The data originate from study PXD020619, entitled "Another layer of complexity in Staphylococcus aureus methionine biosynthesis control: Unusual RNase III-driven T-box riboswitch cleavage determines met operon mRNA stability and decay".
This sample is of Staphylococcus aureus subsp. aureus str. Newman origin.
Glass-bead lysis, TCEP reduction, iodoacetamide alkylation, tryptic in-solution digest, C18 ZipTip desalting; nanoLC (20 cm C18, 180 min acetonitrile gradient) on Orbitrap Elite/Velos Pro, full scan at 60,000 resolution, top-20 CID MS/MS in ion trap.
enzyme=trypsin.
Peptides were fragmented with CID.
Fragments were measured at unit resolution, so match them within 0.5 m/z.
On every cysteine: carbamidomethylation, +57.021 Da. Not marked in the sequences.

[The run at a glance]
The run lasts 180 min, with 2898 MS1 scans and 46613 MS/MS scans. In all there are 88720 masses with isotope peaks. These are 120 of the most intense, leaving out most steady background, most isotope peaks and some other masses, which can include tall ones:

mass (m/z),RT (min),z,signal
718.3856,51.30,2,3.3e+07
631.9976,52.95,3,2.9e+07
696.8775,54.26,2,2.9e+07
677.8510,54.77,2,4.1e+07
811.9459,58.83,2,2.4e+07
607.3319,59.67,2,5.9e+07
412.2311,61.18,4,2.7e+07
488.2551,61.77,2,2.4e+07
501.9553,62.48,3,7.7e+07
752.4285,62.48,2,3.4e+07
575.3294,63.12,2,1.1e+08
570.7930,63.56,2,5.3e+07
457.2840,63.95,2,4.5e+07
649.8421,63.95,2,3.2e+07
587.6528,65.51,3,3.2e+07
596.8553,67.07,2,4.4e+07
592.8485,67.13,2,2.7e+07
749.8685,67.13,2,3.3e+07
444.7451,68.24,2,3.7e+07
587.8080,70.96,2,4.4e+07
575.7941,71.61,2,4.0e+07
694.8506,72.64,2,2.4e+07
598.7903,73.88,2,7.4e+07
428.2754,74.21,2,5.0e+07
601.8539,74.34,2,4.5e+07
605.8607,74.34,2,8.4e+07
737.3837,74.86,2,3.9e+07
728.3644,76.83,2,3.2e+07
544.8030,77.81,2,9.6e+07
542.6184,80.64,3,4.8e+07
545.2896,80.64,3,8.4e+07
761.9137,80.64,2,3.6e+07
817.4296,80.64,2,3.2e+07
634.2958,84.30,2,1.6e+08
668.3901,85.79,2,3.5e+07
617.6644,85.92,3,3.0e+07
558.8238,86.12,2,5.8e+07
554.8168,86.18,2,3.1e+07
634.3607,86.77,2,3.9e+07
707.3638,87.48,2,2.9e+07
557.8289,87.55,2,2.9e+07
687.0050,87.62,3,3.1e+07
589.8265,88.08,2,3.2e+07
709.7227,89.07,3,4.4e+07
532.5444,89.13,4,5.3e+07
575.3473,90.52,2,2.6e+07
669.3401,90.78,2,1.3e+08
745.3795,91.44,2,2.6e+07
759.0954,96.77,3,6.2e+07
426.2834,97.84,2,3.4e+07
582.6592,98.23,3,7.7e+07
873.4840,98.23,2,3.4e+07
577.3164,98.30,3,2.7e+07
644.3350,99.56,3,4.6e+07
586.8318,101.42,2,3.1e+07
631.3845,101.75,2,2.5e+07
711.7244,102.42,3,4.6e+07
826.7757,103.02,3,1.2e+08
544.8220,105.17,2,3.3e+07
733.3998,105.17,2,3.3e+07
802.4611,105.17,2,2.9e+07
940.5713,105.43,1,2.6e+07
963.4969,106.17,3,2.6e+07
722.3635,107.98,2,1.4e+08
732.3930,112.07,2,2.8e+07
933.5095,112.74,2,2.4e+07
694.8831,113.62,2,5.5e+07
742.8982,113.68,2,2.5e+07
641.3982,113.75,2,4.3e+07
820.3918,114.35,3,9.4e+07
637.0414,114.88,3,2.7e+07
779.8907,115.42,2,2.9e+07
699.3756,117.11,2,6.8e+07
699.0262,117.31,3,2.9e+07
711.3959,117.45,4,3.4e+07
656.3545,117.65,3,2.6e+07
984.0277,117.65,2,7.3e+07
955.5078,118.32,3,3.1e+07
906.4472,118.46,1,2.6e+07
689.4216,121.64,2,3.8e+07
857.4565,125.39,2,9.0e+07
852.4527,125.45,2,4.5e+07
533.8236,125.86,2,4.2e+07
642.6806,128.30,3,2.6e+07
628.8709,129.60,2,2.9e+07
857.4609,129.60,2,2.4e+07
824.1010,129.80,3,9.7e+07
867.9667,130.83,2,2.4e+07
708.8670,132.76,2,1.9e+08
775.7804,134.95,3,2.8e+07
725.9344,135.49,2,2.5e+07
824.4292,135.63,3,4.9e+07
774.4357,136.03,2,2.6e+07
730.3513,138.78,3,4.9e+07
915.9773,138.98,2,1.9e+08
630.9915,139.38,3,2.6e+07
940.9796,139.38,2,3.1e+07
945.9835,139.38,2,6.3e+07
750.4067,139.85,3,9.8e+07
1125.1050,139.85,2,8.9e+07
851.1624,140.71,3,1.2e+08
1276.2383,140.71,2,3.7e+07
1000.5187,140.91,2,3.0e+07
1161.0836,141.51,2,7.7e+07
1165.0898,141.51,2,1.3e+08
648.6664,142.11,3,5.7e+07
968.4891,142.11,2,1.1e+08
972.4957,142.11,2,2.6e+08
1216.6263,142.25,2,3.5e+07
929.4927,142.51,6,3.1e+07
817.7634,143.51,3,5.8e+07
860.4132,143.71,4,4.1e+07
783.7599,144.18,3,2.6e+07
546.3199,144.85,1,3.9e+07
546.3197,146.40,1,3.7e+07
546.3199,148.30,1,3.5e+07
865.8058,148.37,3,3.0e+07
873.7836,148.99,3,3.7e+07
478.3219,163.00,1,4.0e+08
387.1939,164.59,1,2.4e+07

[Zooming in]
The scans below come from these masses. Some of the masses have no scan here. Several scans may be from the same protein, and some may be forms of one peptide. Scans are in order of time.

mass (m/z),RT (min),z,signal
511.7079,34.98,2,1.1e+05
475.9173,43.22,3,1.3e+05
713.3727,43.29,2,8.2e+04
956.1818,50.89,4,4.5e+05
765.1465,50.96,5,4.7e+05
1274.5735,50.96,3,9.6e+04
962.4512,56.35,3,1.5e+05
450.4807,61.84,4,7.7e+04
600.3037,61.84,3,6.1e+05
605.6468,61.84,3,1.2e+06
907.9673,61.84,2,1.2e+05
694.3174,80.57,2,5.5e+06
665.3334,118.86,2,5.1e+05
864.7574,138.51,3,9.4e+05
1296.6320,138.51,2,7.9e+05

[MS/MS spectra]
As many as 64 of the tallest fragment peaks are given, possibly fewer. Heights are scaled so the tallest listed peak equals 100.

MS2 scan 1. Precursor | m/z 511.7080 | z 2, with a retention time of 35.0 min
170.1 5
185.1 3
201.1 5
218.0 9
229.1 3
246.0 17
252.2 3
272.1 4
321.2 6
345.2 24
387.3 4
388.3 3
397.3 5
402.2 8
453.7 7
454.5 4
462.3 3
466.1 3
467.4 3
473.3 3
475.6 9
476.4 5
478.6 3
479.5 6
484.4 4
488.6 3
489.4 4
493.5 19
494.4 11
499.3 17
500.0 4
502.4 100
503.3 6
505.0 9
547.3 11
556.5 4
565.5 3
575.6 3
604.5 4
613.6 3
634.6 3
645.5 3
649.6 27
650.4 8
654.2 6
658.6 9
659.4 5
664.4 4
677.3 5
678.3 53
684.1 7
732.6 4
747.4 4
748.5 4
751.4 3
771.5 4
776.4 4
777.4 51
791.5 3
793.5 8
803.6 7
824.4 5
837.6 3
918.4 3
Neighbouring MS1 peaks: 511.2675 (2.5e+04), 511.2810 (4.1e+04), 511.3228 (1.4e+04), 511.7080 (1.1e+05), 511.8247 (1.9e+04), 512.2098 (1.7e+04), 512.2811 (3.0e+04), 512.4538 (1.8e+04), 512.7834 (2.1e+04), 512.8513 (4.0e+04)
Candidates, best first: {"NMVMCDSR[Label:13C(6)15N(4)]": "firm, 99%"}
Source protein: NADP-dependent malic enzyme, malate dehydrogenase (maeB, A0A0H3K8Z1)
Fragment ions:
170.1 5 ?
185.1 3 y1
201.1 5 ?
218.0 9 ?
229.1 3 b2-NH3
246.0 17 b2
252.2 3 ?
272.1 4 y2
321.2 6 ?
345.2 24 b3
387.3 4 y3
388.3 3 ?
397.3 5 ?
402.2 8 ?
453.7 7 ?
454.5 4 ?
462.3 3 ?
466.1 3 ?
467.4 3 ?
473.3 3 ?
475.6 9 ?
476.4 5 b4
478.6 3 ?
479.5 6 ?
484.4 4 ?
488.6 3 ?
489.4 4 ?
493.5 19 ?
494.4 11 ?
499.3 17 ?
500.0 4 ?
502.4 100 prec-H2O++
503.3 6 ?
505.0 9 ?
547.3 11 y4
556.5 4 ?
565.5 3 ?
575.6 3 ?
604.5 4 ?
613.6 3 ?
634.6 3 ?
645.5 3 ?
649.6 27 ?
650.4 8 ?
654.2 6 ?
658.6 9 ?
659.4 5 ?
664.4 4 ?
677.3 5 ?
678.3 53 y5
684.1 7 ?
732.6 4 ?
747.4 4 ?
748.5 4 ?
751.4 3 b6
771.5 4 ?
776.4 4 ?
777.4 51 y6
791.5 3 ?
793.5 8 ?
803.6 7 ?
824.4 5 ?
837.6 3 ?
918.4 3 ?

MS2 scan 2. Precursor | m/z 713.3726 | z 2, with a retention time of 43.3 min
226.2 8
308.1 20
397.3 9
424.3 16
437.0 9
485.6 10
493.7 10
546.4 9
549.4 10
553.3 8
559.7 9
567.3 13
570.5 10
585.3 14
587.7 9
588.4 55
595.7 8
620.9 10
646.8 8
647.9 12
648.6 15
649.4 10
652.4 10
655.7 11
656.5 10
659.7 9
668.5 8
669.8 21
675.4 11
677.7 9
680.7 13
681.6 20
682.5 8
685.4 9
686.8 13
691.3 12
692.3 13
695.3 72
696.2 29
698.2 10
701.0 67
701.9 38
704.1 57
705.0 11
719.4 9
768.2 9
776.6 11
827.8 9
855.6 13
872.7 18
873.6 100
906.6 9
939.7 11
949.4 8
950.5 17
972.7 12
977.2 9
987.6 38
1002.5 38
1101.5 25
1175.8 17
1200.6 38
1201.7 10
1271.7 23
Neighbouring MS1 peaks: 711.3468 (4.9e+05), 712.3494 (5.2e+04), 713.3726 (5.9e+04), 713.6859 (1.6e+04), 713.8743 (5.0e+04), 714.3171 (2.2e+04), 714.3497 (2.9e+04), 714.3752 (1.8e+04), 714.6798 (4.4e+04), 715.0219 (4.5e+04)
Candidates, best first: {"SYGMNPTK[Label:13C(6)15N(2)]DVVAK[Label:13C(6)15N(2)]": "firm, 99%"}
Source protein: NADP-dependent malic enzyme, malate dehydrogenase (maeB, A0A0H3K8Z1)
Fragment ions:
226.2 8 y2
308.1 20 b3
397.3 9 ?
424.3 16 y4
437.0 9 ?
485.6 10 ?
493.7 10 ?
546.4 9 ?
549.4 10 ?
553.3 8 b5
559.7 9 ?
567.3 13 ?
570.5 10 ?
585.3 14 ?
587.7 9 ?
588.4 55 y11++
595.7 8 ?
620.9 10 ?
646.8 8 ?
647.9 12 ?
648.6 15 ?
649.4 10 ?
652.4 10 ?
655.7 11 ?
656.5 10 ?
659.7 9 ?
668.5 8 ?
669.8 21 ?
675.4 11 y6
677.7 9 ?
680.7 13 ?
681.6 20 ?
682.5 8 ?
685.4 9 ?
686.8 13 ?
691.3 12 ?
692.3 13 ?
695.3 72 ?
696.2 29 ?
698.2 10 ?
701.0 67 ?
701.9 38 ?
704.1 57 prec-H2O++
705.0 11 ?
719.4 9 ?
768.2 9 ?
776.6 11 y7
827.8 9 ?
855.6 13 ?
872.7 18 ?
873.6 100 y8
906.6 9 ?
939.7 11 ?
949.4 8 ?
950.5 17 ?
972.7 12 ?
977.2 9 ?
987.6 38 y9
1002.5 38 b9
1101.5 25 b10
1175.8 17 y11
1200.6 38 b11
1201.7 10 b11 M+1
1271.7 23 b12

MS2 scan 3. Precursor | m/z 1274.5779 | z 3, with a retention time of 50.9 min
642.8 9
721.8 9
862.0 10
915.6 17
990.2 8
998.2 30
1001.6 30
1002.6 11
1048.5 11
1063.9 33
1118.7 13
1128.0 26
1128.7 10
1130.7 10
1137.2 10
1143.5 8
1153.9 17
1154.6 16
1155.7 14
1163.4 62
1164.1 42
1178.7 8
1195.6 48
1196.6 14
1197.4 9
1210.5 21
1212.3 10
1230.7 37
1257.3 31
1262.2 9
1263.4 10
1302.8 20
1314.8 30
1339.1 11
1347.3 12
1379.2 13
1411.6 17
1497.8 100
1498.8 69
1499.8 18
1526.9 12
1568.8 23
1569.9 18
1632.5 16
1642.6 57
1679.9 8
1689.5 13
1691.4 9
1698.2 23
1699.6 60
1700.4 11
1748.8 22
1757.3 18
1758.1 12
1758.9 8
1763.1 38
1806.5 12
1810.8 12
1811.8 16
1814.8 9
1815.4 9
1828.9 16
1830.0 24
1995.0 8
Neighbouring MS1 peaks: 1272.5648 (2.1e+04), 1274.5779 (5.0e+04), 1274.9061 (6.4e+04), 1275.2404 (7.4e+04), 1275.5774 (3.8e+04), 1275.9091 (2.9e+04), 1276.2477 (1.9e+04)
Candidates, best first: {"GHDDDSSSK[Label:13C(6)15N(2)]EEPAK[Label:13C(6)15N(2)]EEAPAEQAPVATQTEEVDENR[Label:13C(6)15N(4)]": "good, 90%"}
Source protein: Dihydrolipoyllysine-residue acetyltransferase component of pyruvate dehydrogenase complex (pdhC, Q59821)
Fragment ions:
642.8 9 ?
721.8 9 ?
862.0 10 ?
915.6 17 ?
990.2 8 b19-H2O++
998.2 30 ?
1001.6 30 y8
1002.6 11 y8 M+1
1048.5 11 b10-H2O
1063.9 33 b20++
1118.7 13 b21-H2O++
1128.0 26 ?
1128.7 10 ?
1130.7 10 ?
1137.2 10 ?
1143.5 8 ?
1153.9 17 ?
1154.6 16 ?
1155.7 14 ?
1163.4 62 b22++
1164.1 42 ?
1178.7 8 ?
1195.6 48 b11
1196.6 14 b11 M+1
1197.4 9 ?
1210.5 21 ?
1212.3 10 ?
1230.7 37 y10
1257.3 31 ?
1262.2 9 ?
1263.4 10 ?
1302.8 20 ?
1314.8 30 ?
1339.1 11 ?
1347.3 12 b26++
1379.2 13 ?
1411.6 17 b27++
1497.8 100 y13
1498.8 69 y13 M+1
1499.8 18 ?
1526.9 12 ?
1568.8 23 y14
1569.9 18 y14 M+1
1632.5 16 ?
1642.6 57 ?
1679.9 8 y15-NH3
1689.5 13 ?
1691.4 9 ?
1698.2 23 b32++
1699.6 60 y31++
1700.4 11 ?
1748.8 22 ?
1757.3 18 y32++
1758.1 12 ?
1758.9 8 ?
1763.1 38 ?
1806.5 12 ?
1810.8 12 ?
1811.8 16 ?
1814.8 9 ?
1815.4 9 ?
1828.9 16 b17
1830.0 24 ?
1995.0 8 ?

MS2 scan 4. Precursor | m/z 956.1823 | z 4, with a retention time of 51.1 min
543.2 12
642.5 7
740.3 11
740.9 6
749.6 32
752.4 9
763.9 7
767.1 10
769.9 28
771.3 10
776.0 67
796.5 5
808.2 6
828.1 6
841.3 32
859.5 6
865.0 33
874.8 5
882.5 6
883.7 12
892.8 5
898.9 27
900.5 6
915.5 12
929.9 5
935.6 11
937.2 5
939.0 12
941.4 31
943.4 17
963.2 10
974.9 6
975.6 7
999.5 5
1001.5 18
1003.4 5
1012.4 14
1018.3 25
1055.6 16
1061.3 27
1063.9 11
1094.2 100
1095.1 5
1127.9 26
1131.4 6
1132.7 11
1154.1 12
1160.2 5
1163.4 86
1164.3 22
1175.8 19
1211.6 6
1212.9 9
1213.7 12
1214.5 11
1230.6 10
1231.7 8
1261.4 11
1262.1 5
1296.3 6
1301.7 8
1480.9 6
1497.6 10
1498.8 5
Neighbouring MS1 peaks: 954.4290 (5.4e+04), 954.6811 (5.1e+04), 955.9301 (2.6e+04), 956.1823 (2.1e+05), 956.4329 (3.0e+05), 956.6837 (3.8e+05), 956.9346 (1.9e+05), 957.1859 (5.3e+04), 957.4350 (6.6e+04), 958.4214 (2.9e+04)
Same neutral mass as scan 3, in a different charge state and at about the same time. The peaks in common include scan 3's b20++, b22++, y8, y10 and y13.
Candidates, best first: {"GHDDDSSSK[Label:13C(6)15N(2)]EEPAK[Label:13C(6)15N(2)]EEAPAEQAPVATQTEEVDENR[Label:13C(6)15N(4)]": "good, 90%"}
Source protein: Dihydrolipoyllysine-residue acetyltransferase component of pyruvate dehydrogenase complex (pdhC, Q59821)
Fragment ions:
543.2 12 y4
642.5 7 ?
740.3 11 ?
740.9 6 ?
749.6 32 y13++
752.4 9 ?
763.9 7 ?
767.1 10 ?
769.9 28 ?
771.3 10 y6
776.0 67 b22+++
796.5 5 ?
808.2 6 ?
828.1 6 ?
841.3 32 b24+++
859.5 6 ?
865.0 33 b25+++
874.8 5 ?
882.5 6 ?
883.7 12 ?
892.8 5 ?
898.9 27 ?
900.5 6 y7
915.5 12 ?
929.9 5 ?
935.6 11 ?
937.2 5 b9
939.0 12 ?
941.4 31 b27+++
943.4 17 ?
963.2 10 ?
974.9 6 ?
975.6 7 ?
999.5 5 ?
1001.5 18 y8
1003.4 5 ?
1012.4 14 ?
1018.3 25 ?
1055.6 16 ?
1061.3 27 ?
1063.9 11 b20++
1094.2 100 b31+++
1095.1 5 ?
1127.9 26 ?
1131.4 6 ?
1132.7 11 ?
1154.1 12 ?
1160.2 5 ?
1163.4 86 b22++
1164.3 22 ?
1175.8 19 ?
1211.6 6 b23++
1212.9 9 ?
1213.7 12 ?
1214.5 11 ?
1230.6 10 y10
1231.7 8 y10 M+1
1261.4 11 b24++
1262.1 5 ?
1296.3 6 ?
1301.7 8 y11
1480.9 6 ?
1497.6 10 y13
1498.8 5 ?

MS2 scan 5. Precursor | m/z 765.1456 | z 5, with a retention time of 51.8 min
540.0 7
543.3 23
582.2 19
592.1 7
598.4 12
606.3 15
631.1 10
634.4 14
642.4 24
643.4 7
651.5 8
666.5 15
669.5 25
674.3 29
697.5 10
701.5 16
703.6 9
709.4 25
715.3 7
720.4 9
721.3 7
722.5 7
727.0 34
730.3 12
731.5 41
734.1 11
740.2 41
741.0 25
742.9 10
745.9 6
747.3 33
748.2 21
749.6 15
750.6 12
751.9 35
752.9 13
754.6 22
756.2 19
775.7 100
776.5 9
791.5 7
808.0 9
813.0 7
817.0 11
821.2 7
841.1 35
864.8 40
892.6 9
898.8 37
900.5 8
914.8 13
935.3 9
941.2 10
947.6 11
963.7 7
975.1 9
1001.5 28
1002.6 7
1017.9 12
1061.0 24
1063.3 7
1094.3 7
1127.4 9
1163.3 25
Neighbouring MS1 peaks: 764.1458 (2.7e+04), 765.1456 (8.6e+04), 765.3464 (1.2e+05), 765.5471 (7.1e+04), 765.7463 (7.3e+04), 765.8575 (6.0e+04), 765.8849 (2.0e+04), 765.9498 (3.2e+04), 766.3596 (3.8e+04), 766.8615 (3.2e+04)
The same neutral mass as scan 4, at another charge. The peaks in common include that scan's b22++, b22+++, b24+++, b25+++, y4, y7, y8 and y13++.
Candidates, best first: {"GHDDDSSSK[Label:13C(6)15N(2)]EEPAK[Label:13C(6)15N(2)]EEAPAEQAPVATQTEEVDENR[Label:13C(6)15N(4)]": "firm, 99%"}
Source protein: Dihydrolipoyllysine-residue acetyltransferase component of pyruvate dehydrogenase complex (pdhC, Q59821)
Fragment ions:
540.0 7 b5
543.3 23 y4
582.2 19 ?
592.1 7 ?
598.4 12 b11++
606.3 15 ?
631.1 10 ?
634.4 14 ?
642.4 24 y5
643.4 7 y5 M+1
651.5 8 y11++
666.5 15 ?
669.5 25 ?
674.3 29 ?
697.5 10 ?
701.5 16 ?
703.6 9 ?
709.4 25 ?
715.3 7 ?
720.4 9 ?
721.3 7 ?
722.5 7 ?
727.0 34 ?
730.3 12 ?
731.5 41 ?
734.1 11 ?
740.2 41 ?
741.0 25 ?
742.9 10 ?
745.9 6 ?
747.3 33 ?
748.2 21 ?
749.6 15 y13++
750.6 12 ?
751.9 35 ?
752.9 13 ?
754.6 22 ?
756.2 19 ?
775.7 100 b22+++
776.5 9 ?
791.5 7 ?
808.0 9 ?
813.0 7 ?
817.0 11 ?
821.2 7 ?
841.1 35 b24+++
864.8 40 b25+++
892.6 9 ?
898.8 37 b26+++
900.5 8 y7
914.8 13 ?
935.3 9 ?
941.2 10 ?
947.6 11 ?
963.7 7 b18++
975.1 9 ?
1001.5 28 y8
1002.6 7 y8 M+1
1017.9 12 ?
1061.0 24 ?
1063.3 7 ?
1094.3 7 ?
1127.4 9 ?
1163.3 25 b22++

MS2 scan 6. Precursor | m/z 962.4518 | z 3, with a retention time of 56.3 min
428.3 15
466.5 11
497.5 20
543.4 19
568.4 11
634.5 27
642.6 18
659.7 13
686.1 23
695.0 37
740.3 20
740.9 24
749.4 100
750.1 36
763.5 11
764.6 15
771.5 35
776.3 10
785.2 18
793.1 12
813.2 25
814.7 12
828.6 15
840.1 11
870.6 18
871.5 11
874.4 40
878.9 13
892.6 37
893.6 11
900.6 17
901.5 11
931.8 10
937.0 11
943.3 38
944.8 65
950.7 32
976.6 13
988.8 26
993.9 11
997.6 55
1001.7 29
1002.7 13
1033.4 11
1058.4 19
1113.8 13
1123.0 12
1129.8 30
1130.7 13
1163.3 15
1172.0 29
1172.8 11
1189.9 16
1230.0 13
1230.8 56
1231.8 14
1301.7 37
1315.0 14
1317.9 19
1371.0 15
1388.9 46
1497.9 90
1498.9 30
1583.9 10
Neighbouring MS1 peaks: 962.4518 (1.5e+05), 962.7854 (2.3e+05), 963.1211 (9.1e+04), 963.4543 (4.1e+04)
Compared with scan 5, this peptide measures about 936.36 Da lighter. Shared peaks include scan 5's y4, y5, y7, y8 and y13++. Shifted by that mass, divided by the ion's charge: scan 5's b22++ to 695.0 (b13++ here).
Candidates, best first: {"EEPAK[Label:13C(6)15N(2)]EEAPAEQAPVATQTEEVDENR[Label:13C(6)15N(4)]": "firm, 99%"}
Source protein: Dihydrolipoyllysine-residue acetyltransferase component of pyruvate dehydrogenase complex (pdhC, Q59821)
Fragment ions:
428.3 15 y3
466.5 11 ?
497.5 20 ?
543.4 19 y4
568.4 11 ?
634.5 27 ?
642.6 18 y5
659.7 13 b12++
686.1 23 b13-H2O++
695.0 37 b13++
740.3 20 ?
740.9 24 ?
749.4 100 y13++
750.1 36 ?
763.5 11 ?
764.6 15 ?
771.5 35 y6
776.3 10 ?
785.2 18 y14++
793.1 12 b15++
813.2 25 ?
814.7 12 ?
828.6 15 b16++
840.1 11 ?
870.6 18 ?
871.5 11 ?
874.4 40 ?
878.9 13 ?
892.6 37 b8
893.6 11 b8 M+1
900.6 17 y7
901.5 11 y7 M+1
931.8 10 ?
937.0 11 ?
943.3 38 b18++
944.8 65 ?
950.7 32 ?
976.6 13 ?
988.8 26 y18-H2O++
993.9 11 b19++
997.6 55 y18++
1001.7 29 y8
1002.7 13 y8 M+1
1033.4 11 y19++
1058.4 19 b20++
1113.8 13 b21-H2O++
1123.0 12 b21++
1129.8 30 y9
1130.7 13 y9 M+1
1163.3 15 b22-H2O++
1172.0 29 ?
1172.8 11 ?
1189.9 16 b11
1230.0 13 b23++
1230.8 56 y10
1231.8 14 y10 M+1
1301.7 37 y11
1315.0 14 ?
1317.9 19 b12
1371.0 15 ?
1388.9 46 b13
1497.9 90 y13
1498.9 30 y13 M+1
1583.9 10 ?

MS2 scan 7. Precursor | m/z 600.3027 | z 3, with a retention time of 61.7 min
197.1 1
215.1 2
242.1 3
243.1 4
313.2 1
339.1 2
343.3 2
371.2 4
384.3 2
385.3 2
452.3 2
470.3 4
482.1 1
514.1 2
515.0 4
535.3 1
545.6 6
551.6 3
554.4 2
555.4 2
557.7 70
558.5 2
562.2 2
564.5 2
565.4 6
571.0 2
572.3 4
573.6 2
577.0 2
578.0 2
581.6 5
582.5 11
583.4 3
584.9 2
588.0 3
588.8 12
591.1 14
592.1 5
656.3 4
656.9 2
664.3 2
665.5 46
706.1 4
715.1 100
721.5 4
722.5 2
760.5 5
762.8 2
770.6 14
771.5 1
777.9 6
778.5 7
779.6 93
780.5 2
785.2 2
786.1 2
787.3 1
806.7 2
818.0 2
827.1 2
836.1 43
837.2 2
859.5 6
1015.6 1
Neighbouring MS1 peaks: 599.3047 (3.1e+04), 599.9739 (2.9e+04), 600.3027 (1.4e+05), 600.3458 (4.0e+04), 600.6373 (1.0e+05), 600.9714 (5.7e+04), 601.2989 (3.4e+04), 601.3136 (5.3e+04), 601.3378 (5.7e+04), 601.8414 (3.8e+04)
Candidates, best first: {"GALEVEATHINEEMKK": "firm, 99%"}
Source protein: NADP-dependent malic enzyme, malate dehydrogenase (maeB, A0A0H3K8Z1)
Fragment ions:
197.1 1 ?
215.1 2 ?
242.1 3 b3
243.1 4 ?
313.2 1 ?
339.1 2 ?
343.3 2 ?
371.2 4 b4
384.3 2 ?
385.3 2 ?
452.3 2 ?
470.3 4 b5
482.1 1 ?
514.1 2 ?
515.0 4 y8++
535.3 1 ?
545.6 6 ?
551.6 3 ?
554.4 2 ?
555.4 2 ?
557.7 70 y14+++
558.5 2 ?
562.2 2 ?
564.5 2 ?
565.4 6 y9++
571.0 2 ?
572.3 4 ?
573.6 2 ?
577.0 2 ?
578.0 2 ?
581.6 5 ?
582.5 11 ?
583.4 3 ?
584.9 2 ?
588.0 3 ?
588.8 12 ?
591.1 14 ?
592.1 5 ?
656.3 4 ?
656.9 2 ?
664.3 2 y5
665.5 46 y11++
706.1 4 ?
715.1 100 y12++
721.5 4 ?
722.5 2 ?
760.5 5 y6-H2O
762.8 2 ?
770.6 14 y13-H2O++
771.5 1 ?
777.9 6 ?
778.5 7 y6
779.6 93 y13++
780.5 2 ?
785.2 2 ?
786.1 2 ?
787.3 1 ?
806.7 2 ?
818.0 2 ?
827.1 2 ?
836.1 43 y14++
837.2 2 ?
859.5 6 ?
1015.6 1 ?

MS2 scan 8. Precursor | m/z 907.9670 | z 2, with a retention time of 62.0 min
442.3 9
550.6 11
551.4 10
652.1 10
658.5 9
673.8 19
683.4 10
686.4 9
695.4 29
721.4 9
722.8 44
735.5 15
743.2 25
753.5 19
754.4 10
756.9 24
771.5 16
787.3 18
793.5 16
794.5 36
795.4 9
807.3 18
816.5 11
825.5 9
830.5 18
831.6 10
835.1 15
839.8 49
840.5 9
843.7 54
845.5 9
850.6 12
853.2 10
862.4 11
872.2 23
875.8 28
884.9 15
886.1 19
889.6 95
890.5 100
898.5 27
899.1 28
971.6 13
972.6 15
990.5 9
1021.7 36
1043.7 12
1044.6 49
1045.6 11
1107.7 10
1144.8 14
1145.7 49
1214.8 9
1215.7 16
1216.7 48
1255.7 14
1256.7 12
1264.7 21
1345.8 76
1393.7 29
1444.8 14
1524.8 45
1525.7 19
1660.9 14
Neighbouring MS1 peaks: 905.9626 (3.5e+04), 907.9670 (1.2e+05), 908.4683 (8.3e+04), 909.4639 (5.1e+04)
Candidates, best first: {"GALEVEATHINEEMK[Label:13C(6)15N(2)]K[Label:13C(6)15N(2)]": "firm, 99%"}
Source protein: NADP-dependent malic enzyme, malate dehydrogenase (maeB, A0A0H3K8Z1)
Fragment ions:
442.3 9 ?
550.6 11 ?
551.4 10 y4
652.1 10 ?
658.5 9 ?
673.8 19 ?
683.4 10 ?
686.4 9 ?
695.4 29 ?
721.4 9 ?
722.8 44 y12++
735.5 15 ?
743.2 25 ?
753.5 19 b8-H2O
754.4 10 b8-H2O M+1
756.9 24 ?
771.5 16 b8
787.3 18 ?
793.5 16 ?
794.5 36 y6
795.4 9 y6 M+1
807.3 18 ?
816.5 11 ?
825.5 9 ?
830.5 18 ?
831.6 10 ?
835.1 15 ?
839.8 49 ?
840.5 9 ?
843.7 54 ?
845.5 9 ?
850.6 12 ?
853.2 10 ?
862.4 11 ?
872.2 23 ?
875.8 28 ?
884.9 15 ?
886.1 19 ?
889.6 95 y7-H2O
890.5 100 ?
898.5 27 ?
899.1 28 prec-H2O++
971.6 13 ?
972.6 15 ?
990.5 9 ?
1021.7 36 b10
1043.7 12 ?
1044.6 49 y8
1045.6 11 y8 M+1
1107.7 10 a11
1144.8 14 ?
1145.7 49 y9
1214.8 9 ?
1215.7 16 ?
1216.7 48 y10
1255.7 14 ?
1256.7 12 ?
1264.7 21 b12
1345.8 76 y11
1393.7 29 b13
1444.8 14 y12
1524.8 45 b14
1525.7 19 b14 M+1
1660.9 14 b15

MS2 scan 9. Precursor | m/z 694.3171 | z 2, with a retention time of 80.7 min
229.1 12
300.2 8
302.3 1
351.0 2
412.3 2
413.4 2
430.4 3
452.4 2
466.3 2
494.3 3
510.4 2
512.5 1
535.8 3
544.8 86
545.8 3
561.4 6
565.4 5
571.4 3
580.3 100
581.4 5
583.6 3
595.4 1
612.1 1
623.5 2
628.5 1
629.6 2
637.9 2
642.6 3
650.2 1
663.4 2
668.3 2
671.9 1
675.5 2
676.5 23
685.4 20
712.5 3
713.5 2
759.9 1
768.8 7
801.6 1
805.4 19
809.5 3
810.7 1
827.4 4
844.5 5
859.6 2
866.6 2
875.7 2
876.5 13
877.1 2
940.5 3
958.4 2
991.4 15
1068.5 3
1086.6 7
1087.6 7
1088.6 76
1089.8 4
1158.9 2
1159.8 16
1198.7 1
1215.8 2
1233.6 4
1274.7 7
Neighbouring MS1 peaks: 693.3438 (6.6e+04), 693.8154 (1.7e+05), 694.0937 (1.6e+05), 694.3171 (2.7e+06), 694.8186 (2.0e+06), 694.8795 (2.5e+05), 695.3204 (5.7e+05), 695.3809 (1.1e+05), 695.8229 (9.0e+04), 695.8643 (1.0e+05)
Candidates, best first: {"IDAPDAEDMQFK[Label:13C(6)15N(2)]": "firm, 99%"}
Source protein: Dihydrolipoyllysine-residue acetyltransferase component of pyruvate dehydrogenase complex (pdhC, Q59821)
Fragment ions:
229.1 12 b2
300.2 8 b3
302.3 1 y2
351.0 2 ?
412.3 2 ?
413.4 2 ?
430.4 3 y3
452.4 2 ?
466.3 2 ?
494.3 3 b5-H2O
510.4 2 ?
512.5 1 ?
535.8 3 y9-H2O++
544.8 86 y9++
545.8 3 ?
561.4 6 y4
565.4 5 b6-H2O
571.4 3 y10-H2O++
580.3 100 y10++
581.4 5 ?
583.6 3 ?
595.4 1 ?
612.1 1 ?
623.5 2 ?
628.5 1 ?
629.6 2 ?
637.9 2 y11++
642.6 3 ?
650.2 1 ?
663.4 2 ?
668.3 2 ?
671.9 1 ?
675.5 2 ?
676.5 23 y5
685.4 20 prec-H2O++
712.5 3 b7
713.5 2 b7 M+1
759.9 1 ?
768.8 7 ?
801.6 1 ?
805.4 19 y6
809.5 3 b8-H2O
810.7 1 ?
827.4 4 b8
844.5 5 ?
859.6 2 ?
866.6 2 ?
875.7 2 ?
876.5 13 y7
877.1 2 ?
940.5 3 b9-H2O
958.4 2 b9
991.4 15 y8
1068.5 3 b10-H2O
1086.6 7 b10
1087.6 7 ?
1088.6 76 y9
1089.8 4 y9 M+1
1158.9 2 ?
1159.8 16 y10
1198.7 1 ?
1215.8 2 ?
1233.6 4 b11
1274.7 7 y11

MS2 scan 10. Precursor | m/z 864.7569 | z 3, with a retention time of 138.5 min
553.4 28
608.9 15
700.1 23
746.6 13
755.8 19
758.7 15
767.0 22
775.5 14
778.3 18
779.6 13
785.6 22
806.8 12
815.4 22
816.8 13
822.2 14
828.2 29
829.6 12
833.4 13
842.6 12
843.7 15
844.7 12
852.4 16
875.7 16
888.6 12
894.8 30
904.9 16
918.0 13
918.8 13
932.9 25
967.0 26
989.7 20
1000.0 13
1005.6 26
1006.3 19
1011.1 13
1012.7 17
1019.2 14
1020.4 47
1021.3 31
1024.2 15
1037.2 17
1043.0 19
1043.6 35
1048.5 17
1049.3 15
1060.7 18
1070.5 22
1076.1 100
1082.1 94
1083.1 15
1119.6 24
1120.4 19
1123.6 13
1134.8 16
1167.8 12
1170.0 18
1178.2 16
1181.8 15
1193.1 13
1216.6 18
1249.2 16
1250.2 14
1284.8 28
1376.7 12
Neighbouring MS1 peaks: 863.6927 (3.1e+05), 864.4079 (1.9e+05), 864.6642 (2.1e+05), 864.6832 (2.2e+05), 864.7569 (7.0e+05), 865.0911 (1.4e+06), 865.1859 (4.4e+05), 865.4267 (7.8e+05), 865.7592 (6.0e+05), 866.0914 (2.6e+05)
Candidates, best first: {"SMADNPIIFAMANPNPEIIPDDAK[Label:13C(6)15N(2)]": "good, 90%"}
Source protein: NADP-dependent malic enzyme, malate dehydrogenase (maeB, A0A0H3K8Z1)
Fragment ions:
553.4 28 y5
608.9 15 y11++
700.1 23 ?
746.6 13 ?
755.8 19 ?
758.7 15 ?
767.0 22 y14++
775.5 14 ?
778.3 18 ?
779.6 13 y7
785.6 22 b15-H2O++
806.8 12 ?
815.4 22 ?
816.8 13 ?
822.2 14 ?
828.2 29 ?
829.6 12 ?
833.4 13 ?
842.6 12 ?
843.7 15 ?
844.7 12 ?
852.4 16 ?
875.7 16 ?
888.6 12 ?
894.8 30 ?
904.9 16 ?
918.0 13 ?
918.8 13 ?
932.9 25 ?
967.0 26 ?
989.7 20 ?
1000.0 13 ?
1005.6 26 y9
1006.3 19 ?
1011.1 13 ?
1012.7 17 ?
1019.2 14 ?
1020.4 47 b19++
1021.3 31 ?
1024.2 15 ?
1037.2 17 ?
1043.0 19 ?
1043.6 35 b10-NH3
1048.5 17 ?
1049.3 15 ?
1060.7 18 b10
1070.5 22 ?
1076.1 100 ?
1082.1 94 ?
1083.1 15 ?
1119.6 24 y10
1120.4 19 ?
1123.6 13 ?
1134.8 16 ?
1167.8 12 ?
1170.0 18 ?
1178.2 16 ?
1181.8 15 ?
1193.1 13 ?
1216.6 18 y11
1249.2 16 ?
1250.2 14 ?
1284.8 28 ?
1376.7 12 b13

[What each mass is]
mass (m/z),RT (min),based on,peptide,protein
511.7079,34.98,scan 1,NMVMCDSR[Label:13C(6)15N(4)],maeB
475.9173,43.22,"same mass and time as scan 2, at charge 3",SYGMNPTK[Label:13C(6)15N(2)]DVVAK[Label:13C(6)15N(2)],maeB
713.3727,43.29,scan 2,SYGMNPTK[Label:13C(6)15N(2)]DVVAK[Label:13C(6)15N(2)],maeB
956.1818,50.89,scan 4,GHDDDSSSK[Label:13C(6)15N(2)]EEPAK[Label:13C(6)15N(2)]EEAPAEQAPVATQTEEVDENR[Label:13C(6)15N(4)],pdhC
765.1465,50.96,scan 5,GHDDDSSSK[Label:13C(6)15N(2)]EEPAK[Label:13C(6)15N(2)]EEAPAEQAPVATQTEEVDENR[Label:13C(6)15N(4)],pdhC
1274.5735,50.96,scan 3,GHDDDSSSK[Label:13C(6)15N(2)]EEPAK[Label:13C(6)15N(2)]EEAPAEQAPVATQTEEVDENR[Label:13C(6)15N(4)],pdhC
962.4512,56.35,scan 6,EEPAK[Label:13C(6)15N(2)]EEAPAEQAPVATQTEEVDENR[Label:13C(6)15N(4)],pdhC
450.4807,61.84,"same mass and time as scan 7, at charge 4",GALEVEATHINEEMKK,maeB
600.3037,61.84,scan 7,GALEVEATHINEEMKK,maeB
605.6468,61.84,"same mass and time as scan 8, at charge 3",GALEVEATHINEEMK[Label:13C(6)15N(2)]K[Label:13C(6)15N(2)],maeB
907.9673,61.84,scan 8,GALEVEATHINEEMK[Label:13C(6)15N(2)]K[Label:13C(6)15N(2)],maeB
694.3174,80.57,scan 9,IDAPDAEDMQFK[Label:13C(6)15N(2)],pdhC
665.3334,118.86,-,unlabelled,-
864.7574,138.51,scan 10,SMADNPIIFAMANPNPEIIPDDAK[Label:13C(6)15N(2)],maeB
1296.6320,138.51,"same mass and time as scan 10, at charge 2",SMADNPIIFAMANPNPEIIPDDAK[Label:13C(6)15N(2)],maeB

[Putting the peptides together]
- Scans 1, 2, 7, 8 and 10: 4 peptides of NADP-dependent malic enzyme, malate dehydrogenase (maeB, A0A0H3K8Z1). These scans cover residues 210-217, 225-237, 274-297 and 327-342 of its 409 residues.
- Scans 3, 4, 5, 6 and 9: 3 peptides of Dihydrolipoyllysine-residue acetyltransferase component of pyruvate dehydrogenase complex (pdhC, Q59821). These scans cover residues 76-122 of its 430 residues.